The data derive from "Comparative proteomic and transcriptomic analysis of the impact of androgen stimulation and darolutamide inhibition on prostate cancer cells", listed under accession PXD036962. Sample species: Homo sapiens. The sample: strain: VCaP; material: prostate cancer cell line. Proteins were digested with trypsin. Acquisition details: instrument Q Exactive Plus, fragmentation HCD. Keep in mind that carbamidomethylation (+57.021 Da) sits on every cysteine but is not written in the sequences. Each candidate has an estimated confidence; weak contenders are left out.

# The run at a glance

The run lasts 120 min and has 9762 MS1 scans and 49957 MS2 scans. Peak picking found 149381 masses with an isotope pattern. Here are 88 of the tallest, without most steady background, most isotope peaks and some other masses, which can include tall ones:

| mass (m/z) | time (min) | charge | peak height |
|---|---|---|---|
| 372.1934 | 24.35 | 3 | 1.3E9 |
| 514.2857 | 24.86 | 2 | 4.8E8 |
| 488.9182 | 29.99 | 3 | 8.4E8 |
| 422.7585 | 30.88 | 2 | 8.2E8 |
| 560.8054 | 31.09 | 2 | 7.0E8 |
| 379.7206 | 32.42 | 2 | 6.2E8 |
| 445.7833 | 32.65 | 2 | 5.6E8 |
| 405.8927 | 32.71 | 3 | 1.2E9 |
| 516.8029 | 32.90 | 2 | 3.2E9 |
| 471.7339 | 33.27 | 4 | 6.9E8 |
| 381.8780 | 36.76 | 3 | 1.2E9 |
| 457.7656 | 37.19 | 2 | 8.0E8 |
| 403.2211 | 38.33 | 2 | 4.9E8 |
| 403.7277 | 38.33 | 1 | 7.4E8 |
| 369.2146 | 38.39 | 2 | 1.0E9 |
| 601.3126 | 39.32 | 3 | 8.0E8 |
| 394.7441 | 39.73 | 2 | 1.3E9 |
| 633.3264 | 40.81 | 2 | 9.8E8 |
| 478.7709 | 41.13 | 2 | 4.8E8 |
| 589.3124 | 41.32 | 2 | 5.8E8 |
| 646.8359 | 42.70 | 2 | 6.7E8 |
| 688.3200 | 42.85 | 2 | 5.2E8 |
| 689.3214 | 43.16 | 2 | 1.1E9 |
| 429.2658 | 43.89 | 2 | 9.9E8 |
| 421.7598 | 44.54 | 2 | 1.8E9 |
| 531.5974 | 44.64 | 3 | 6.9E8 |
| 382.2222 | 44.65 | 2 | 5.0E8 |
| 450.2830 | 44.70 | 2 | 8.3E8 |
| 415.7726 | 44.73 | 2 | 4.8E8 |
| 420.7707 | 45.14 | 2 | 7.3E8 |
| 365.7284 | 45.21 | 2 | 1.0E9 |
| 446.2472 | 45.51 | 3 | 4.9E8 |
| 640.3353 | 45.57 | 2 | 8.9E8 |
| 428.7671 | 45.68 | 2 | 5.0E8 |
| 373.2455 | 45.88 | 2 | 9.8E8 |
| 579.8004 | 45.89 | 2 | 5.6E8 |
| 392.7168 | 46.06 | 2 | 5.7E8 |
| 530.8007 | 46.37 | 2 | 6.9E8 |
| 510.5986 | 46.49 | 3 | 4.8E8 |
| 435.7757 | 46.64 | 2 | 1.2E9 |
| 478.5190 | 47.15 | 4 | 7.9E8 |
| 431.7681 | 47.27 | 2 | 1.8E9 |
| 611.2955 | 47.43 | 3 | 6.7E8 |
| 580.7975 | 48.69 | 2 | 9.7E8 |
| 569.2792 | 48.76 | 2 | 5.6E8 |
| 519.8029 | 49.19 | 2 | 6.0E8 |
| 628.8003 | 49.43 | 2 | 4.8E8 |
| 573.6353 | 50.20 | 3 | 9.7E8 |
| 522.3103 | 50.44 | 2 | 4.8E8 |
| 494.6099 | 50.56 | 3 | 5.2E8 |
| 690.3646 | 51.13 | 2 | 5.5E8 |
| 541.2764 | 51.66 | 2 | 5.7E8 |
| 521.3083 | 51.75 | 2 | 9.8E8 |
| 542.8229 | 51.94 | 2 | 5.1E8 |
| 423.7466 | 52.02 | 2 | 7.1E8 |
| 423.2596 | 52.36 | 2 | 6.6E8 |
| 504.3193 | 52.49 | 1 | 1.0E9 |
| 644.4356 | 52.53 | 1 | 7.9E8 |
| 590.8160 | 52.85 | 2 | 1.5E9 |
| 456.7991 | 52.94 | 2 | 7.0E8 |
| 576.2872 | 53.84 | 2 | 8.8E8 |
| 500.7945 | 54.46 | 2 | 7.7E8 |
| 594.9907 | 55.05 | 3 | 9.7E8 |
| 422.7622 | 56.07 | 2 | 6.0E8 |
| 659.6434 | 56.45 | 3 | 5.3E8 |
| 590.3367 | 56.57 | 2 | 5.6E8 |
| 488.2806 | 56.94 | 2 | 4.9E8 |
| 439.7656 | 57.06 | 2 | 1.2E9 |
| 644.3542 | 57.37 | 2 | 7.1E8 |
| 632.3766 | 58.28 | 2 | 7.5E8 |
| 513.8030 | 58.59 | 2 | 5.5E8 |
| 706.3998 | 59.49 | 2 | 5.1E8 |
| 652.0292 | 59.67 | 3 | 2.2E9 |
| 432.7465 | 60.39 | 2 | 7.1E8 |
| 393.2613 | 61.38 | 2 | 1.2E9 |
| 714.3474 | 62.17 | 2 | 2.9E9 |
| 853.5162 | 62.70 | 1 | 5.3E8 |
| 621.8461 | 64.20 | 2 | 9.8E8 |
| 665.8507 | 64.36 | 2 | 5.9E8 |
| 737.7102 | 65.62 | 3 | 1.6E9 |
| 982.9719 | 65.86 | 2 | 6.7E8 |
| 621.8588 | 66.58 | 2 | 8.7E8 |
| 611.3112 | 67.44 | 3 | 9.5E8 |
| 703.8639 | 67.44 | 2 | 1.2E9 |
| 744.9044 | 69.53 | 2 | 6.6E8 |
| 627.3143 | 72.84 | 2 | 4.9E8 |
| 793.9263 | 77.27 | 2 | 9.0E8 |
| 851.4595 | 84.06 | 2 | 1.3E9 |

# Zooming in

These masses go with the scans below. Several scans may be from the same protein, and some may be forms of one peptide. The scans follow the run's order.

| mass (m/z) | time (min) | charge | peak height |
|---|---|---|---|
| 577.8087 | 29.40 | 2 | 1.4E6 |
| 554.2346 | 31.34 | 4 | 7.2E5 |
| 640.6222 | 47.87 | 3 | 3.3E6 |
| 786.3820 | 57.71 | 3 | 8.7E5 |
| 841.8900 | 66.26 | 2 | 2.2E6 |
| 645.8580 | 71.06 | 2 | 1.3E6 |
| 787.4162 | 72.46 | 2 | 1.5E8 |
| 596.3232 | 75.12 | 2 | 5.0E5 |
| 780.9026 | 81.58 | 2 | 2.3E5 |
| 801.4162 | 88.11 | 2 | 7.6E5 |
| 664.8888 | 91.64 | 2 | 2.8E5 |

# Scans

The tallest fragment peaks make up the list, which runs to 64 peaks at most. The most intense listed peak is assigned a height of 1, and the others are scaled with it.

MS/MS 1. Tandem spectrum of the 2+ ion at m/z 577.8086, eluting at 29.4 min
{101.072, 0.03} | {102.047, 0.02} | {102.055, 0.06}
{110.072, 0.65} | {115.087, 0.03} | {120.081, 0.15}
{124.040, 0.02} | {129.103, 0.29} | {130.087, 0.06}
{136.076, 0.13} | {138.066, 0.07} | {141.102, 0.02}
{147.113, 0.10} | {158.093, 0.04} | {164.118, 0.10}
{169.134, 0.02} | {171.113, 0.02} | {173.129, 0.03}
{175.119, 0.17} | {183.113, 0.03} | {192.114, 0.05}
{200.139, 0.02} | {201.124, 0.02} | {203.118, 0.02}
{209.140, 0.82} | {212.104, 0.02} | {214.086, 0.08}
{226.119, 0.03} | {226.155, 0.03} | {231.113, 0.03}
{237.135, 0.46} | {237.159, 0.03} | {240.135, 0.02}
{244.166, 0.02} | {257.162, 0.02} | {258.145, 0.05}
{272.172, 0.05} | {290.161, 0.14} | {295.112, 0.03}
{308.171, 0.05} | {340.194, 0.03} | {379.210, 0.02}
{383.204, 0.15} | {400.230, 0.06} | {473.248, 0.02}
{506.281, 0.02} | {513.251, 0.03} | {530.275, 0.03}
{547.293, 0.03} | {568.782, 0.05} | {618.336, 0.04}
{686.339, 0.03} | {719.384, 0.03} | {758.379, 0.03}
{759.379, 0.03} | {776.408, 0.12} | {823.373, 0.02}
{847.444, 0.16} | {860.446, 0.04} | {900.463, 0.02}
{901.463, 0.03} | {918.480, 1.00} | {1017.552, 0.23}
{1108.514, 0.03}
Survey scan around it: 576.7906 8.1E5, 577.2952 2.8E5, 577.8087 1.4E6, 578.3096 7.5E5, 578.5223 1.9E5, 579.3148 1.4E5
Suggested sequence: HVAAGTAFPQR - 99%
Protein: Coiled-coil domain-containing protein 117 (CCDC117, Q8IWD4)
Ion assignments:
{101.072, 0.03} (Imm-Q) | {102.047, 0.02} (?) | {102.055, 0.06} (?)
{110.072, 0.65} (Imm-H) | {115.087, 0.03} (?) | {120.081, 0.15} (Imm-F)
{124.040, 0.02} (?) | {129.103, 0.29} (?) | {130.087, 0.06} (?)
{136.076, 0.13} (?) | {138.066, 0.07} (?) | {141.102, 0.02} (?)
{147.113, 0.10} (?) | {158.093, 0.04} (y(1)-NH3) | {164.118, 0.10} (?)
{169.134, 0.02} (?) | {171.113, 0.02} (int. VA) | {173.129, 0.03} (?)
{175.119, 0.17} (y(1)) | {183.113, 0.03} (?) | {192.114, 0.05} (?)
{200.139, 0.02} (?) | {201.124, 0.02} (?) | {203.118, 0.02} (?)
{209.140, 0.82} (a(2)) | {212.104, 0.02} (?) | {214.086, 0.08} (?)
{226.119, 0.03} (int. PQ) | {226.155, 0.03} (?) | {231.113, 0.03} (?)
{237.135, 0.46} (b(2)) | {237.159, 0.03} (?) | {240.135, 0.02} (?)
{244.166, 0.02} (?) | {257.162, 0.02} (?) | {258.145, 0.05} (?)
{272.172, 0.05} (?) | {290.161, 0.14} (b(3)-H2O) | {295.112, 0.03} (?)
{308.171, 0.05} (b(3)) | {340.194, 0.03} (?) | {379.210, 0.02} (b(4))
{383.204, 0.15} (y(3)-NH3) | {400.230, 0.06} (y(3)) | {473.248, 0.02} (?)
{506.281, 0.02} (?) | {513.251, 0.03} (?) | {530.275, 0.03} (y(4)-NH3)
{547.293, 0.03} (y(4)) | {568.782, 0.05} (?) | {618.336, 0.04} (y(5))
{686.339, 0.03} (?) | {719.384, 0.03} (y(6)) | {758.379, 0.03} (?)
{759.379, 0.03} (y(7)-NH3) | {776.408, 0.12} (y(7)) | {823.373, 0.02} (?)
{847.444, 0.16} (y(8)) | {860.446, 0.04} (?) | {900.463, 0.02} (y(9)-H2O)
{901.463, 0.03} (y(9)-NH3) | {918.480, 1.00} (y(9)) | {1017.552, 0.23} (y(10))
{1108.514, 0.03} (?)

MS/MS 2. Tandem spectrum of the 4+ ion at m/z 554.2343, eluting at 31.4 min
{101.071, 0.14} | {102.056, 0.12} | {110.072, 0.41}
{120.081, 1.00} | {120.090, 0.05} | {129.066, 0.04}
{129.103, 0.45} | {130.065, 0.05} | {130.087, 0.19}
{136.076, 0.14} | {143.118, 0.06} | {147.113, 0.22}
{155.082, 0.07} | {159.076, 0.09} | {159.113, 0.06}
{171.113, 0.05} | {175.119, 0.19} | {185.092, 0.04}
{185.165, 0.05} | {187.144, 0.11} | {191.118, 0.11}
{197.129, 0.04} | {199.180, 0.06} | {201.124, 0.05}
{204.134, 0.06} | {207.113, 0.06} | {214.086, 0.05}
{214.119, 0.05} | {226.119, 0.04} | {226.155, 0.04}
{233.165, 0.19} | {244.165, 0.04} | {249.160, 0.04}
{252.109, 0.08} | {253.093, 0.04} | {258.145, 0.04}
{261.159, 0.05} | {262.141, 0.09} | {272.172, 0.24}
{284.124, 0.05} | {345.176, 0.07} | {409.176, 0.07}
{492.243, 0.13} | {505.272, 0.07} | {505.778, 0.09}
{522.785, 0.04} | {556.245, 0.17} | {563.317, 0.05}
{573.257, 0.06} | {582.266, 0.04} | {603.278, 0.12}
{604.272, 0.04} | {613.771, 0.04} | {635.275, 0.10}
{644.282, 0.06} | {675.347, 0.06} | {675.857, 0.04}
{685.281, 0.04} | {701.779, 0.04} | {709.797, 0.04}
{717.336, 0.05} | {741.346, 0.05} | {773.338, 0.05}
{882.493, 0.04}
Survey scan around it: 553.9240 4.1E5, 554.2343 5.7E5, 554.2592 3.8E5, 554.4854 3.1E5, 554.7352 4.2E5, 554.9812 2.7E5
Suggested sequence: FLNHSTEHQCM[Oxidation]QEFM[Oxidation]DK - 90%
Protein: Histamine N-methyltransferase (HNMT, P50135)
Ion assignments:
{101.071, 0.14} (Imm-Q) | {102.056, 0.12} (Imm-E) | {110.072, 0.41} (Imm-H)
{120.081, 1.00} (Imm-F) | {120.090, 0.05} (?) | {129.066, 0.04} (?)
{129.103, 0.45} (y(1)-H2O) | {130.065, 0.05} (?) | {130.087, 0.19} (y(1)-NH3)
{136.076, 0.14} (?) | {143.118, 0.06} (?) | {147.113, 0.22} (y(1))
{155.082, 0.07} (?) | {159.076, 0.09} (?) | {159.113, 0.06} (?)
{171.113, 0.05} (?) | {175.119, 0.19} (?) | {185.092, 0.04} (?)
{185.165, 0.05} (?) | {187.144, 0.11} (?) | {191.118, 0.11} (?)
{197.129, 0.04} (?) | {199.180, 0.06} (?) | {201.124, 0.05} (?)
{204.134, 0.06} (?) | {207.113, 0.06} (?) | {214.086, 0.05} (?)
{214.119, 0.05} (?) | {226.119, 0.04} (?) | {226.155, 0.04} (?)
{233.165, 0.19} (a(2)) | {244.165, 0.04} (?) | {249.160, 0.04} (?)
{252.109, 0.08} (?) | {253.093, 0.04} (?) | {258.145, 0.04} (?)
{261.159, 0.05} (b(2)) | {262.141, 0.09} (y(2)) | {272.172, 0.24} (?)
{284.124, 0.05} (?) | {345.176, 0.07} (y(3)-CH4SO) | {409.176, 0.07} (y(3))
{492.243, 0.13} (y(4)-CH4SO) | {505.272, 0.07} (?) | {505.778, 0.09} (?)
{522.785, 0.04} (?) | {556.245, 0.17} (y(4)) | {563.317, 0.05} (?)
{573.257, 0.06} (?) | {582.266, 0.04} (b(5)-NH3) | {603.278, 0.12} (?)
{604.272, 0.04} (?) | {613.771, 0.04} (?) | {635.275, 0.10} (?)
{644.282, 0.06} (?) | {675.347, 0.06} (?) | {675.857, 0.04} (?)
{685.281, 0.04} (y(5)) | {701.779, 0.04} (?) | {709.797, 0.04} (?)
{717.336, 0.05} (?) | {741.346, 0.05} (?) | {773.338, 0.05} (?)
{882.493, 0.04} (?)

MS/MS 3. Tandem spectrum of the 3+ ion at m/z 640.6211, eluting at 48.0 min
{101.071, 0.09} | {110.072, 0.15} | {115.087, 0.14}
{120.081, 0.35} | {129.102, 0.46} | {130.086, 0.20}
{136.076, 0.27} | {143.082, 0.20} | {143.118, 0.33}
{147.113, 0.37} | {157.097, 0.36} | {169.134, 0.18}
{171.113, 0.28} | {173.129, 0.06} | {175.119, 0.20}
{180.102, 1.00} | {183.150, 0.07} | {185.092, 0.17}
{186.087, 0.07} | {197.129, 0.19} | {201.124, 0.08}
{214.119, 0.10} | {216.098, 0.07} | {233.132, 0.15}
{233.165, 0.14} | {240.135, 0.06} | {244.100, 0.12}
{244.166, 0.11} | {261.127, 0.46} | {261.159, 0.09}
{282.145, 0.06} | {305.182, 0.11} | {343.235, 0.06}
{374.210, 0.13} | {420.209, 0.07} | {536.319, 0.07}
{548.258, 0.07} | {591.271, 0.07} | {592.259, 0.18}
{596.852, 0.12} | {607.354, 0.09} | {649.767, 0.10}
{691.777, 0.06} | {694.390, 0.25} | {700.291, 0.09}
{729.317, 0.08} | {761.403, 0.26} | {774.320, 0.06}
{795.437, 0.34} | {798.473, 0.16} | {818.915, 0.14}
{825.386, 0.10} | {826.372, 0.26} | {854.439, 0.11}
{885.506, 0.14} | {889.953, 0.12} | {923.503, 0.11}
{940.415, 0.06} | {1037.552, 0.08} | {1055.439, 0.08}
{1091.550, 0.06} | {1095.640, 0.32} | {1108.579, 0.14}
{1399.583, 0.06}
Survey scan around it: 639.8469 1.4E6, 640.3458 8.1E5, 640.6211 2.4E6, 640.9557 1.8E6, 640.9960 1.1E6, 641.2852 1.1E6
Suggested sequence: IM[Oxidation]LFTNEDNPHGN[Deamidated]DSAK - 95%
Protein: X-ray repair cross-complementing protein 6 (XRCC6, P12956)
Ion assignments:
{101.071, 0.09} (?) | {110.072, 0.15} (Imm-H) | {115.087, 0.14} (?)
{120.081, 0.35} (Imm-F) | {129.102, 0.46} (y(1)-H2O) | {130.086, 0.20} (y(1)-NH3)
{136.076, 0.27} (?) | {143.082, 0.20} (?) | {143.118, 0.33} (?)
{147.113, 0.37} (y(1)) | {157.097, 0.36} (?) | {169.134, 0.18} (?)
{171.113, 0.28} (?) | {173.129, 0.06} (?) | {175.119, 0.20} (?)
{180.102, 1.00} (?) | {183.150, 0.07} (?) | {185.092, 0.17} (?)
{186.087, 0.07} (?) | {197.129, 0.19} (b(2)-CH4SO) | {201.124, 0.08} (y(2)-NH3)
{214.119, 0.10} (?) | {216.098, 0.07} (?) | {233.132, 0.15} (a(2))
{233.165, 0.14} (?) | {240.135, 0.06} (?) | {244.100, 0.12} (?)
{244.166, 0.11} (?) | {261.127, 0.46} (b(2)) | {261.159, 0.09} (?)
{282.145, 0.06} (?) | {305.182, 0.11} (y(3)) | {343.235, 0.06} (?)
{374.210, 0.13} (b(3)) | {420.209, 0.07} (y(4)) | {536.319, 0.07} (?)
{548.258, 0.07} (?) | {591.271, 0.07} (?) | {592.259, 0.18} (y(6))
{596.852, 0.12} (?) | {607.354, 0.09} (?) | {649.767, 0.10} (y(12) 2+)
{691.777, 0.06} (y(13)-NH3 2+) | {694.390, 0.25} (?) | {700.291, 0.09} (y(13) 2+)
{729.317, 0.08} (y(7)) | {761.403, 0.26} (?) | {774.320, 0.06} (?)
{795.437, 0.34} (?) | {798.473, 0.16} (?) | {818.915, 0.14} (?)
{825.386, 0.10} (?) | {826.372, 0.26} (y(8)) | {854.439, 0.11} (?)
{885.506, 0.14} (?) | {889.953, 0.12} (?) | {923.503, 0.11} (?)
{940.415, 0.06} (y(9)) | {1037.552, 0.08} (?) | {1055.439, 0.08} (y(10))
{1091.550, 0.06} (?) | {1095.640, 0.32} (?) | {1108.579, 0.14} (?)
{1399.583, 0.06} (y(13))

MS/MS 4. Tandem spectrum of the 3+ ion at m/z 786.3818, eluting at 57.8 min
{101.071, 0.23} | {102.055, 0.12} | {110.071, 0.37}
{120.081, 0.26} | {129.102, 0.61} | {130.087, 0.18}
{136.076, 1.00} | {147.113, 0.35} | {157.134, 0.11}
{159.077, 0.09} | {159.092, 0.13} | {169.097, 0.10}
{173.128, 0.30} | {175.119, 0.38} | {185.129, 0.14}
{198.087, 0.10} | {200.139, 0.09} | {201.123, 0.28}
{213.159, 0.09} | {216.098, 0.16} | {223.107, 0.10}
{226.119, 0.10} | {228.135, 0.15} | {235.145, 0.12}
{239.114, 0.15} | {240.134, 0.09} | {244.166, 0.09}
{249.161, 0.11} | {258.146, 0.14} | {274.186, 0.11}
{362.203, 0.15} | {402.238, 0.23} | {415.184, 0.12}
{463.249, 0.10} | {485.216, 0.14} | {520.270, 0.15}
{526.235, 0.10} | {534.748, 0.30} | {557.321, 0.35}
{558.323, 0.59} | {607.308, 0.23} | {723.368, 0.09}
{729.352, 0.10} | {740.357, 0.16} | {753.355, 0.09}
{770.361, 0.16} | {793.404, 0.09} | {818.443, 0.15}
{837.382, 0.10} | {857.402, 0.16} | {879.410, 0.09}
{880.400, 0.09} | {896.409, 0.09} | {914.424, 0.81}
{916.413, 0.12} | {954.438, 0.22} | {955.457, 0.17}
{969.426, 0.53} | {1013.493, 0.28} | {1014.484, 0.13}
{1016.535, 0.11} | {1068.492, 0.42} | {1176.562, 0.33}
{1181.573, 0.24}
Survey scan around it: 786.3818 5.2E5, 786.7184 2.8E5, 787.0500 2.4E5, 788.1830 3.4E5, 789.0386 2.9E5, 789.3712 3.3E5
Suggested sequence: THTGEESLNVIYVGSYSGTSQK - 99%
Protein: Zinc finger protein 62 homolog (ZFP62, Q8NB50)
Ion assignments:
{101.071, 0.23} (Imm-Q) | {102.055, 0.12} (Imm-E) | {110.071, 0.37} (Imm-H)
{120.081, 0.26} (?) | {129.102, 0.61} (y(1)-H2O) | {130.087, 0.18} (y(1)-NH3)
{136.076, 1.00} (Imm-Y) | {147.113, 0.35} (y(1)) | {157.134, 0.11} (?)
{159.077, 0.09} (int. TG) | {159.092, 0.13} (?) | {169.097, 0.10} (?)
{173.128, 0.30} (int. SL-CO) | {175.119, 0.38} (?) | {185.129, 0.14} (?)
{198.087, 0.10} (int. SQ-H2O) | {200.139, 0.09} (int. LN-CO) | {201.123, 0.28} (int. SL)
{213.159, 0.09} (int. VI) | {216.098, 0.16} (int. SQ) | {223.107, 0.10} (?)
{226.119, 0.10} (?) | {228.135, 0.15} (int. LN) | {235.145, 0.12} (?)
{239.114, 0.15} (b(2)) | {240.134, 0.09} (?) | {244.166, 0.09} (?)
{249.161, 0.11} (?) | {258.146, 0.14} (y(2)-NH3) | {274.186, 0.11} (?)
{362.203, 0.15} (y(3)) | {402.238, 0.23} (?) | {415.184, 0.12} (?)
{463.249, 0.10} (y(4)) | {485.216, 0.14} (b(9) 2+) | {520.270, 0.15} (y(5))
{526.235, 0.10} (b(5)) | {534.748, 0.30} (b(10) 2+) | {557.321, 0.35} (?)
{558.323, 0.59} (?) | {607.308, 0.23} (y(6)) | {723.368, 0.09} (?)
{729.352, 0.10} (?) | {740.357, 0.16} (?) | {753.355, 0.09} (y(7)-NH3)
{770.361, 0.16} (y(7)) | {793.404, 0.09} (?) | {818.443, 0.15} (?)
{837.382, 0.10} (b(8)-H2O) | {857.402, 0.16} (y(8)) | {879.410, 0.09} (?)
{880.400, 0.09} (?) | {896.409, 0.09} (y(9)-H2O) | {914.424, 0.81} (y(9))
{916.413, 0.12} (?) | {954.438, 0.22} (?) | {955.457, 0.17} (?)
{969.426, 0.53} (b(9)) | {1013.493, 0.28} (y(10)) | {1014.484, 0.13} (?)
{1016.535, 0.11} (?) | {1068.492, 0.42} (b(10)) | {1176.562, 0.33} (y(11))
{1181.573, 0.24} (b(11))

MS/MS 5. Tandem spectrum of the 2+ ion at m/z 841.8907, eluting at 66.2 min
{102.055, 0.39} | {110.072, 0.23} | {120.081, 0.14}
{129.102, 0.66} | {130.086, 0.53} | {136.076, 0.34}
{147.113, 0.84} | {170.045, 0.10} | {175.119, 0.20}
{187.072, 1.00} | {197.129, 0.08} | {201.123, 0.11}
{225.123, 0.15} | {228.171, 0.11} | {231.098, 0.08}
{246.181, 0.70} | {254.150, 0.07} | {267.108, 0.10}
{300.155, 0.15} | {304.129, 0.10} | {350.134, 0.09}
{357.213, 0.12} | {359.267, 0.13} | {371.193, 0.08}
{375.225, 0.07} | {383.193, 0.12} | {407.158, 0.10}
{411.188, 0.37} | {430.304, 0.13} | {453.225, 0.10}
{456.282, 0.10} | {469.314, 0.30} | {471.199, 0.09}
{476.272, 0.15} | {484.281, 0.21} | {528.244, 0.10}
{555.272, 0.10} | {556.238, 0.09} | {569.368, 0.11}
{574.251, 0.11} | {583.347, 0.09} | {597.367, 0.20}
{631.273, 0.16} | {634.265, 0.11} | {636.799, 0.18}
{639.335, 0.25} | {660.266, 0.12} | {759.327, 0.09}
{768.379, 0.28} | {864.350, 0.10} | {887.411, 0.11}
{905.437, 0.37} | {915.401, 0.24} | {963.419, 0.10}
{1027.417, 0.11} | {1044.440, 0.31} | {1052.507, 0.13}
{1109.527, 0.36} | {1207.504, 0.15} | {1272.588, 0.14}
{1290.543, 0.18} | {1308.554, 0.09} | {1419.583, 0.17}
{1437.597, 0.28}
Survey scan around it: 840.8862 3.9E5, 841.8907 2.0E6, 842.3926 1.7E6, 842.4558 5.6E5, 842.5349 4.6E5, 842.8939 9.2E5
Suggested sequence: ELGE[Dehydrated]YGFHEYTEVK - 85%; alternatively E[Dehydrated]LGEYGFHEYTEVK - 5%
Same sequence; the site is what is uncertain.
Protein: Aldehyde dehydrogenase 1A1 (ALDH1A1, P00352)
Ion assignments, assuming the first:
{102.055, 0.39} (a(1)) | {110.072, 0.23} (Imm-H) | {120.081, 0.14} (Imm-F)
{129.102, 0.66} (y(1)-H2O) | {130.086, 0.53} (y(1)-NH3) | {136.076, 0.34} (Imm-Y)
{147.113, 0.84} (y(1)) | {170.045, 0.10} (?) | {175.119, 0.20} (?)
{187.072, 1.00} (?) | {197.129, 0.08} (?) | {201.123, 0.11} (?)
{225.123, 0.15} (b(2)-H2O) | {228.171, 0.11} (y(2)-H2O) | {231.098, 0.08} (int. TE)
{246.181, 0.70} (y(2)) | {254.150, 0.07} (?) | {267.108, 0.10} (int. HE)
{300.155, 0.15} (b(3)) | {304.129, 0.10} (?) | {350.134, 0.09} (?)
{357.213, 0.12} (y(3)-H2O) | {359.267, 0.13} (?) | {371.193, 0.08} (?)
{375.225, 0.07} (y(3)) | {383.193, 0.12} (a(4)) | {407.158, 0.10} (?)
{411.188, 0.37} (b(4)) | {430.304, 0.13} (?) | {453.225, 0.10} (y(7) 2+)
{456.282, 0.10} (?) | {469.314, 0.30} (?) | {471.199, 0.09} (int. GFHE)
{476.272, 0.15} (y(4)) | {484.281, 0.21} (?) | {528.244, 0.10} (?)
{555.272, 0.10} (y(9) 2+) | {556.238, 0.09} (b(5)-H2O) | {569.368, 0.11} (?)
{574.251, 0.11} (b(5)) | {583.347, 0.09} (?) | {597.367, 0.20} (?)
{631.273, 0.16} (b(6)) | {634.265, 0.11} (?) | {636.799, 0.18} (y(10) 2+)
{639.335, 0.25} (y(5)) | {660.266, 0.12} (?) | {759.327, 0.09} (?)
{768.379, 0.28} (y(6)) | {864.350, 0.10} (?) | {887.411, 0.11} (a(8))
{905.437, 0.37} (y(7)) | {915.401, 0.24} (b(8)) | {963.419, 0.10} (?)
{1027.417, 0.11} (?) | {1044.440, 0.31} (b(9)) | {1052.507, 0.13} (y(8))
{1109.527, 0.36} (y(9)) | {1207.504, 0.15} (b(10)) | {1272.588, 0.14} (y(10))
{1290.543, 0.18} (b(11)-H2O) | {1308.554, 0.09} (b(11)) | {1419.583, 0.17} (b(12)-H2O)
{1437.597, 0.28} (b(12))

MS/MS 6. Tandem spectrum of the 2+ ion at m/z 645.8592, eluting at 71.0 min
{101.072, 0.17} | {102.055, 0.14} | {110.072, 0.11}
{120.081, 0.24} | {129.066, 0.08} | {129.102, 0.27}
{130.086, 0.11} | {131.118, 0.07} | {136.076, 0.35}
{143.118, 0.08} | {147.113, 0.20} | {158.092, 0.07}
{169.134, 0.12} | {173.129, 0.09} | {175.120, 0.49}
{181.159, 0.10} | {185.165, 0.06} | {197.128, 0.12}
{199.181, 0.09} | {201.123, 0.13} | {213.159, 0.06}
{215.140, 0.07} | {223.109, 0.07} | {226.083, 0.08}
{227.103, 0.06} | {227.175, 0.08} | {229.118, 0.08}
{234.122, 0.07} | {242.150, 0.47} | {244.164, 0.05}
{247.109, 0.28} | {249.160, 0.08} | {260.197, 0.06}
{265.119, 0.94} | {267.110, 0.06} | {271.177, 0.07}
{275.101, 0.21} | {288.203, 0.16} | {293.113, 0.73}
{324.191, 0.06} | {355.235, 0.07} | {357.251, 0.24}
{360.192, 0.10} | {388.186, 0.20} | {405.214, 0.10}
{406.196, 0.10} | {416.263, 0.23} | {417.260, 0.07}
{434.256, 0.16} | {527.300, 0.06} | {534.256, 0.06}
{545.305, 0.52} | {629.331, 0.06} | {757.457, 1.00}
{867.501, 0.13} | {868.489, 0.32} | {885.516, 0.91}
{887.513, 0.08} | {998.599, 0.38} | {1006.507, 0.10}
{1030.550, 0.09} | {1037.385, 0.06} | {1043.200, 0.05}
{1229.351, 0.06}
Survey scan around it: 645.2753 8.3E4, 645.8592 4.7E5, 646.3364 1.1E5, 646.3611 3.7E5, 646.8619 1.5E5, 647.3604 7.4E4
Suggested sequence: EYIQLVEQLR - 99%
Protein: Very low-density lipoprotein receptor (VLDLR, P98155)
Ion assignments:
{101.072, 0.17} (Imm-Q) | {102.055, 0.14} (a(1)) | {110.072, 0.11} (?)
{120.081, 0.24} (?) | {129.066, 0.08} (?) | {129.102, 0.27} (?)
{130.086, 0.11} (?) | {131.118, 0.07} (?) | {136.076, 0.35} (Imm-Y)
{143.118, 0.08} (?) | {147.113, 0.20} (?) | {158.092, 0.07} (y(1)-NH3)
{169.134, 0.12} (?) | {173.129, 0.09} (?) | {175.120, 0.49} (y(1))
{181.159, 0.10} (?) | {185.165, 0.06} (int. LV-CO) | {197.128, 0.12} (?)
{199.181, 0.09} (?) | {201.123, 0.13} (int. VE-CO) | {213.159, 0.06} (int. LV)
{215.140, 0.07} (?) | {223.109, 0.07} (?) | {226.083, 0.08} (?)
{227.103, 0.06} (?) | {227.175, 0.08} (?) | {229.118, 0.08} (int. VE)
{234.122, 0.07} (?) | {242.150, 0.47} (int. IQ) | {244.164, 0.05} (?)
{247.109, 0.28} (?) | {249.160, 0.08} (?) | {260.197, 0.06} (?)
{265.119, 0.94} (a(2)) | {267.110, 0.06} (?) | {271.177, 0.07} (y(2)-NH3)
{275.101, 0.21} (b(2)-H2O) | {288.203, 0.16} (y(2)) | {293.113, 0.73} (b(2))
{324.191, 0.06} (?) | {355.235, 0.07} (int. IQL) | {357.251, 0.24} (?)
{360.192, 0.10} (?) | {388.186, 0.20} (b(3)-H2O) | {405.214, 0.10} (int. YIQ)
{406.196, 0.10} (b(3)) | {416.263, 0.23} (y(3)) | {417.260, 0.07} (?)
{434.256, 0.16} (y(7)-H2O 2+) | {527.300, 0.06} (?) | {534.256, 0.06} (b(4))
{545.305, 0.52} (y(4)) | {629.331, 0.06} (b(5)-H2O) | {757.457, 1.00} (y(6))
{867.501, 0.13} (y(7)-H2O) | {868.489, 0.32} (y(7)-NH3) | {885.516, 0.91} (y(7))
{887.513, 0.08} (?) | {998.599, 0.38} (y(8)) | {1006.507, 0.10} (?)
{1030.550, 0.09} (?) | {1037.385, 0.06} (?) | {1043.200, 0.05} (?)
{1229.351, 0.06} (?)

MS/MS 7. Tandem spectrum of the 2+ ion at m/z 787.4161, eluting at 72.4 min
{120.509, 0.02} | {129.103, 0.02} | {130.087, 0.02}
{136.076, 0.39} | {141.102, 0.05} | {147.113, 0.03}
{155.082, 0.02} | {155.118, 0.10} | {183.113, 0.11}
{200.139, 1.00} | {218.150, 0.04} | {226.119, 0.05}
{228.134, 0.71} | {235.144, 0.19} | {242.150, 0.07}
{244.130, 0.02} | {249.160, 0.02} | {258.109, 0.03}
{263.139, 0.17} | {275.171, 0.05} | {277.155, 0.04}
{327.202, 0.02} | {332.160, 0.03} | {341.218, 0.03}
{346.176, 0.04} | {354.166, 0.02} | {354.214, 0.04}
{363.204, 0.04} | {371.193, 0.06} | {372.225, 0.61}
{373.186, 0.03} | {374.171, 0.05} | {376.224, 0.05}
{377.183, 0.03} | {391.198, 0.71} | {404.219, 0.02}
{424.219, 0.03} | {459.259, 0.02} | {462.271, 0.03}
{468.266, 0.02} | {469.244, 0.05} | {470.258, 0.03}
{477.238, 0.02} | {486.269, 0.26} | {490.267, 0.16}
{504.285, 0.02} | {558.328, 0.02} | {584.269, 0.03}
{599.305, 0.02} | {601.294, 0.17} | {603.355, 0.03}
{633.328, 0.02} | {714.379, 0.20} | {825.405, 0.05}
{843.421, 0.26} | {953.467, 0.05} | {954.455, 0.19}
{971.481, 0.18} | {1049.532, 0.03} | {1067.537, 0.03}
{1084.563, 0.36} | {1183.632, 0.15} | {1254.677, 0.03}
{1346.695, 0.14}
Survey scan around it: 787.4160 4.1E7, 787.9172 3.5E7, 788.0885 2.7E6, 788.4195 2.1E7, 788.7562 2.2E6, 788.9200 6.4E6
Suggested sequence: NIYVLQELDNPGAK - 99%
Protein: X-ray repair cross-complementing protein 6 (XRCC6, P12956)
Ion assignments:
{120.509, 0.02} (?) | {129.103, 0.02} (y(1)-H2O) | {130.087, 0.02} (y(1)-NH3)
{136.076, 0.39} (Imm-Y) | {141.102, 0.05} (?) | {147.113, 0.03} (y(1))
{155.082, 0.02} (int. PG) | {155.118, 0.10} (?) | {183.113, 0.11} (?)
{200.139, 1.00} (a(2)) | {218.150, 0.04} (y(2)) | {226.119, 0.05} (int. PGA)
{228.134, 0.71} (b(2)) | {235.144, 0.19} (int. YV-CO) | {242.150, 0.07} (int. LQ)
{244.130, 0.02} (?) | {249.160, 0.02} (int. IY-CO) | {258.109, 0.03} (int. QE)
{263.139, 0.17} (int. YV) | {275.171, 0.05} (y(3)) | {277.155, 0.04} (int. IY)
{327.202, 0.02} (?) | {332.160, 0.03} (?) | {341.218, 0.03} (int. VLQ)
{346.176, 0.04} (?) | {354.166, 0.02} (?) | {354.214, 0.04} (y(4)-H2O)
{363.204, 0.04} (a(3)) | {371.193, 0.06} (int. LQE) | {372.225, 0.61} (y(4))
{373.186, 0.03} (b(3)-H2O) | {374.171, 0.05} (b(3)-NH3) | {376.224, 0.05} (int. IYV)
{377.183, 0.03} (?) | {391.198, 0.71} (b(3)) | {404.219, 0.02} (?)
{424.219, 0.03} (?) | {459.259, 0.02} (?) | {462.271, 0.03} (a(4))
{468.266, 0.02} (?) | {469.244, 0.05} (y(5)-NH3) | {470.258, 0.03} (int. VLQE)
{477.238, 0.02} (y(9)-H2O 2+) | {486.269, 0.26} (y(5)) | {490.267, 0.16} (b(4))
{504.285, 0.02} (int. YVLQ) | {558.328, 0.02} (?) | {584.269, 0.03} (y(6)-NH3)
{599.305, 0.02} (?) | {601.294, 0.17} (y(6)) | {603.355, 0.03} (b(5))
{633.328, 0.02} (?) | {714.379, 0.20} (y(7)) | {825.405, 0.05} (y(8)-H2O)
{843.421, 0.26} (y(8)) | {953.467, 0.05} (y(9)-H2O) | {954.455, 0.19} (y(9)-NH3)
{971.481, 0.18} (y(9)) | {1049.532, 0.03} (?) | {1067.537, 0.03} (y(10)-NH3)
{1084.563, 0.36} (y(10)) | {1183.632, 0.15} (y(11)) | {1254.677, 0.03} (?)
{1346.695, 0.14} (y(12))

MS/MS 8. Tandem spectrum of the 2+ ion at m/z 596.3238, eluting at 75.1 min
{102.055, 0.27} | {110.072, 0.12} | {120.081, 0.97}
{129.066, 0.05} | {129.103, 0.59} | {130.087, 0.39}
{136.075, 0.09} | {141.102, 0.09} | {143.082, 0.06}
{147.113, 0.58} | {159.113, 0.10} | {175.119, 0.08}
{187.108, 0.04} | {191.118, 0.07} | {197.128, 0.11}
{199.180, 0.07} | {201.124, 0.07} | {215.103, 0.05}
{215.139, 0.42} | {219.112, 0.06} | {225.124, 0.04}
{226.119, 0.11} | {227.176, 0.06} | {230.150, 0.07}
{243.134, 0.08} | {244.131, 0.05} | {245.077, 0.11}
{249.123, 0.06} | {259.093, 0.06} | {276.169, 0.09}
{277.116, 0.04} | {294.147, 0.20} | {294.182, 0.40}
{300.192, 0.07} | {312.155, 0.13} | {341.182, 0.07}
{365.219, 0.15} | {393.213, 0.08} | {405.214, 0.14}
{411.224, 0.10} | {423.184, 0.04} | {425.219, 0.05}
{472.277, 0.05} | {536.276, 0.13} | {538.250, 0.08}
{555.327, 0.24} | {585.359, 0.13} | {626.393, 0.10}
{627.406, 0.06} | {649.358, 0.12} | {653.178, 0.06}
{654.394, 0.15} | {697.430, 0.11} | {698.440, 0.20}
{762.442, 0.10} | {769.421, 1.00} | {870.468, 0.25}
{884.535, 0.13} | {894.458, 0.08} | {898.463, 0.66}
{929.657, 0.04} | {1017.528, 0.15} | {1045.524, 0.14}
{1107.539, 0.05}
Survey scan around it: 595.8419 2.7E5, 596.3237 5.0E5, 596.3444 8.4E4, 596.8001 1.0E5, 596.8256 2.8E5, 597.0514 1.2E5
Suggested sequence: [Formyl]-RLGSLVDEFK - 65%; alternatively RLGS[Formyl]LVDEFK - 5%
Same sequence; the site is what is uncertain.
Protein: X-ray repair cross-complementing protein 6 (XRCC6, P12956), if the peptide is right
Ion assignments, assuming the first:
{102.055, 0.27} (Imm-E) | {110.072, 0.12} (?) | {120.081, 0.97} (Imm-F)
{129.066, 0.05} (?) | {129.103, 0.59} (y(1)-H2O) | {130.087, 0.39} (y(1)-NH3)
{136.075, 0.09} (?) | {141.102, 0.09} (?) | {143.082, 0.06} (?)
{147.113, 0.58} (y(1)) | {159.113, 0.10} (?) | {175.119, 0.08} (?)
{187.108, 0.04} (int. VD-CO) | {191.118, 0.07} (?) | {197.128, 0.11} (?)
{199.180, 0.07} (?) | {201.124, 0.07} (int. SL) | {215.103, 0.05} (int. VD)
{215.139, 0.42} (?) | {219.112, 0.06} (?) | {225.124, 0.04} (?)
{226.119, 0.11} (?) | {227.176, 0.06} (?) | {230.150, 0.07} (?)
{243.134, 0.08} (?) | {244.131, 0.05} (?) | {245.077, 0.11} (int. DE)
{249.123, 0.06} (int. EF-CO) | {259.093, 0.06} (?) | {276.169, 0.09} (y(2)-H2O)
{277.116, 0.04} (int. EF) | {294.147, 0.20} (?) | {294.182, 0.40} (y(2))
{300.192, 0.07} (int. SLV) | {312.155, 0.13} (?) | {341.182, 0.07} (?)
{365.219, 0.15} (?) | {393.213, 0.08} (?) | {405.214, 0.14} (y(3)-H2O)
{411.224, 0.10} (?) | {423.184, 0.04} (?) | {425.219, 0.05} (b(4)-NH3)
{472.277, 0.05} (?) | {536.276, 0.13} (?) | {538.250, 0.08} (y(4))
{555.327, 0.24} (b(5)) | {585.359, 0.13} (?) | {626.393, 0.10} (?)
{627.406, 0.06} (?) | {649.358, 0.12} (?) | {653.178, 0.06} (?)
{654.394, 0.15} (b(6)) | {697.430, 0.11} (?) | {698.440, 0.20} (?)
{762.442, 0.10} (?) | {769.421, 1.00} (b(7)) | {870.468, 0.25} (a(8))
{884.535, 0.13} (?) | {894.458, 0.08} (y(8)) | {898.463, 0.66} (b(8))
{929.657, 0.04} (?) | {1017.528, 0.15} (?) | {1045.524, 0.14} (b(9))
{1107.539, 0.05} (?)

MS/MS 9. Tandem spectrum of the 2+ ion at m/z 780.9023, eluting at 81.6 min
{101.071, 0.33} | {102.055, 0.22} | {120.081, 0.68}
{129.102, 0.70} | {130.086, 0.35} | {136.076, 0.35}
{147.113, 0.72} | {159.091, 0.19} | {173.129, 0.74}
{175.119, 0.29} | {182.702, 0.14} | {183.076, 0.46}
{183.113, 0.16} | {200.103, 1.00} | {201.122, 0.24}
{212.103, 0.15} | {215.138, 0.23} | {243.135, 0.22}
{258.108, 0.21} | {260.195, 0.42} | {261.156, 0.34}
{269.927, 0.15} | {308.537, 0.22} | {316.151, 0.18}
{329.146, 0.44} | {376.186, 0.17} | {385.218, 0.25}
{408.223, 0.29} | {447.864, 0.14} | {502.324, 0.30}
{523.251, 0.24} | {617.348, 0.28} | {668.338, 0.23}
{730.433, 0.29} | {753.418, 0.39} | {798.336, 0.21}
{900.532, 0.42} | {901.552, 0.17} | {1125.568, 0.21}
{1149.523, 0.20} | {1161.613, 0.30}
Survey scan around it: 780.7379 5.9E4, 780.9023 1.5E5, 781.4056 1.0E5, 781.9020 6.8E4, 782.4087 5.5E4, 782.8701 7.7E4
Suggested sequence: AQEANM[Oxidation]GLLDEILK - 99%
Protein: Alpha-aminoadipic semialdehyde synthase, mitochondrial (AASS, Q9UDR5)
Ion assignments:
{101.071, 0.33} (Imm-Q) | {102.055, 0.22} (Imm-E) | {120.081, 0.68} (?)
{129.102, 0.70} (y(1)-H2O) | {130.086, 0.35} (y(1)-NH3) | {136.076, 0.35} (?)
{147.113, 0.72} (y(1)) | {159.091, 0.19} (?) | {173.129, 0.74} (?)
{175.119, 0.29} (?) | {182.702, 0.14} (?) | {183.076, 0.46} (b(2)-NH3)
{183.113, 0.16} (?) | {200.103, 1.00} (b(2)) | {201.122, 0.24} (?)
{212.103, 0.15} (?) | {215.138, 0.23} (?) | {243.135, 0.22} (?)
{258.108, 0.21} (?) | {260.195, 0.42} (y(2)) | {261.156, 0.34} (?)
{269.927, 0.15} (?) | {308.537, 0.22} (?) | {316.151, 0.18} (?)
{329.146, 0.44} (b(3)) | {376.186, 0.17} (?) | {385.218, 0.25} (?)
{408.223, 0.29} (?) | {447.864, 0.14} (?) | {502.324, 0.30} (y(4))
{523.251, 0.24} (?) | {617.348, 0.28} (y(5)) | {668.338, 0.23} (?)
{730.433, 0.29} (y(6)) | {753.418, 0.39} (?) | {798.336, 0.21} (?)
{900.532, 0.42} (y(8)) | {901.552, 0.17} (?) | {1125.568, 0.21} (?)
{1149.523, 0.20} (?) | {1161.613, 0.30} (y(10))

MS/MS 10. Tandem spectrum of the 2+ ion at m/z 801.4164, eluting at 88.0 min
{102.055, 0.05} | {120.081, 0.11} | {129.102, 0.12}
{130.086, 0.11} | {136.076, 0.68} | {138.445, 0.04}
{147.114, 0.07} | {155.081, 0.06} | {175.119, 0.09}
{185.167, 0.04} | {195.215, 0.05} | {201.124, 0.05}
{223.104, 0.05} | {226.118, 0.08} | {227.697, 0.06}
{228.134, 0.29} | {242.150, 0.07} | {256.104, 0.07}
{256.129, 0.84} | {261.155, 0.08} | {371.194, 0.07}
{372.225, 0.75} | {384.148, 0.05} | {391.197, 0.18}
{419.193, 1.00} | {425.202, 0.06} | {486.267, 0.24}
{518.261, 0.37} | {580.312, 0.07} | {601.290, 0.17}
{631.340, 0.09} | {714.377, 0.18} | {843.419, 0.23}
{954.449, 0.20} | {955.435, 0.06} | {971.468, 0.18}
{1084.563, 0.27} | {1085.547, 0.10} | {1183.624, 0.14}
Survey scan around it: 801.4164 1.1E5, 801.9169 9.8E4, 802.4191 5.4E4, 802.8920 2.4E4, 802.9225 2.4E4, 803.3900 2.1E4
Relative to scan 7, this peptide measures about 28.00 Da heavier. The peaks in common include that scan's y(4), y(5), y(6), y(7), y(8), y(9), y(10) and y(11). Shifted by that mass: scan 7's b(2) to 256.129, b(3) to 419.193, b(4) to 518.261, b(5) to 631.340.
Suggested sequence: [Formyl]-NIYVLQELDNPGAK - 90%
Protein: X-ray repair cross-complementing protein 6 (XRCC6, P12956)
Ion assignments:
{102.055, 0.05} (Imm-E) | {120.081, 0.11} (?) | {129.102, 0.12} (y(1)-H2O)
{130.086, 0.11} (y(1)-NH3) | {136.076, 0.68} (Imm-Y) | {138.445, 0.04} (?)
{147.114, 0.07} (y(1)) | {155.081, 0.06} (int. PG) | {175.119, 0.09} (?)
{185.167, 0.04} (?) | {195.215, 0.05} (?) | {201.124, 0.05} (y(2)-NH3)
{223.104, 0.05} (?) | {226.118, 0.08} (int. PGA) | {227.697, 0.06} (?)
{228.134, 0.29} (a(2)) | {242.150, 0.07} (int. LQ) | {256.104, 0.07} (?)
{256.129, 0.84} (b(2)) | {261.155, 0.08} (?) | {371.194, 0.07} (int. LQE)
{372.225, 0.75} (y(4)) | {384.148, 0.05} (int. DNPG) | {391.197, 0.18} (a(3))
{419.193, 1.00} (b(3)) | {425.202, 0.06} (?) | {486.267, 0.24} (y(5))
{518.261, 0.37} (b(4)) | {580.312, 0.07} (?) | {601.290, 0.17} (y(6))
{631.340, 0.09} (b(5)) | {714.377, 0.18} (y(7)) | {843.419, 0.23} (y(8))
{954.449, 0.20} (y(9)-NH3) | {955.435, 0.06} (?) | {971.468, 0.18} (y(9))
{1084.563, 0.27} (y(10)) | {1085.547, 0.10} (?) | {1183.624, 0.14} (y(11))

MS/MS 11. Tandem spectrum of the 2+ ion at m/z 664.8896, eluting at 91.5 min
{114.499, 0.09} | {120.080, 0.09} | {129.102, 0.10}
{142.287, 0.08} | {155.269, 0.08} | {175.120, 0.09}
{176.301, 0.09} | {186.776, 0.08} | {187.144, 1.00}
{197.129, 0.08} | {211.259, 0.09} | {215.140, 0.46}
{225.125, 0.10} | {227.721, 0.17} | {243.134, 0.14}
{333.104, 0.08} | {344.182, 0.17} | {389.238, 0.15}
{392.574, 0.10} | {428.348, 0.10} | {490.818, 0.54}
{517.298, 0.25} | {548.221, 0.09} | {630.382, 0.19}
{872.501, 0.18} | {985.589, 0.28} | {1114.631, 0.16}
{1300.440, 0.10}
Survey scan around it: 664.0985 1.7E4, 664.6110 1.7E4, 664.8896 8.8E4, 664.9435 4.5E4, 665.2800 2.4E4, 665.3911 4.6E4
Suggested sequence: TLEIEILGALEK - 99%
Protein: EH domain-binding protein 1-like protein 1 (EHBP1L1, Q8N3D4)
Ion assignments:
{114.499, 0.09} (?) | {120.080, 0.09} (?) | {129.102, 0.10} (y(1)-H2O)
{142.287, 0.08} (?) | {155.269, 0.08} (?) | {175.120, 0.09} (?)
{176.301, 0.09} (?) | {186.776, 0.08} (?) | {187.144, 1.00} (a(2))
{197.129, 0.08} (b(2)-H2O) | {211.259, 0.09} (?) | {215.140, 0.46} (b(2))
{225.125, 0.10} (int. LE-H2O) | {227.721, 0.17} (?) | {243.134, 0.14} (int. LE)
{333.104, 0.08} (?) | {344.182, 0.17} (b(3)) | {389.238, 0.15} (y(3))
{392.574, 0.10} (?) | {428.348, 0.10} (?) | {490.818, 0.54} (?)
{517.298, 0.25} (y(5)) | {548.221, 0.09} (?) | {630.382, 0.19} (y(6))
{872.501, 0.18} (y(8)) | {985.589, 0.28} (y(9)) | {1114.631, 0.16} (y(10))
{1300.440, 0.10} (?)

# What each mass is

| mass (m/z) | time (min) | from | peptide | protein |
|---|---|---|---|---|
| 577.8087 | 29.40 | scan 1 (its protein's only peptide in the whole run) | HVAAGTAFPQR | CCDC117 (rests on one peptide) |
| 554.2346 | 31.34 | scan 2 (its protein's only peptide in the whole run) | FLNHSTEHQCM[Oxidation]QEFM[Oxidation]DK | HNMT (rests on one peptide) |
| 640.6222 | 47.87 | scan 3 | IM[Oxidation]LFTNEDNPHGN[Deamidated]DSAK | XRCC6 |
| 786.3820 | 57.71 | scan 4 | THTGEESLNVIYVGSYSGTSQK | ZFP62 |
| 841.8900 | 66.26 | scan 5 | ELGE[Dehydrated]YGFHEYTEVK (site uncertain) | ALDH1A1 |
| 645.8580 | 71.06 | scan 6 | EYIQLVEQLR | VLDLR |
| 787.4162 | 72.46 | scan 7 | NIYVLQELDNPGAK | XRCC6 |
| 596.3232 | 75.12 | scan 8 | [Formyl]-RLGSLVDEFK (uncertain) | XRCC6, if the peptide is right |
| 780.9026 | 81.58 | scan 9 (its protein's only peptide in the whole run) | AQEANM[Oxidation]GLLDEILK | AASS (rests on one peptide) |
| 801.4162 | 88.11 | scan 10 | [Formyl]-NIYVLQELDNPGAK | XRCC6 |
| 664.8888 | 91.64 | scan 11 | TLEIEILGALEK | EHBP1L1 |

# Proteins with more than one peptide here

- Scans 3, 7 and 10: 2 peptides of X-ray repair cross-complementing protein 6 (XRCC6, P12956). These scans cover residues 101-114 and 166-182 of its 609 residues. Scan 8 may belong here too.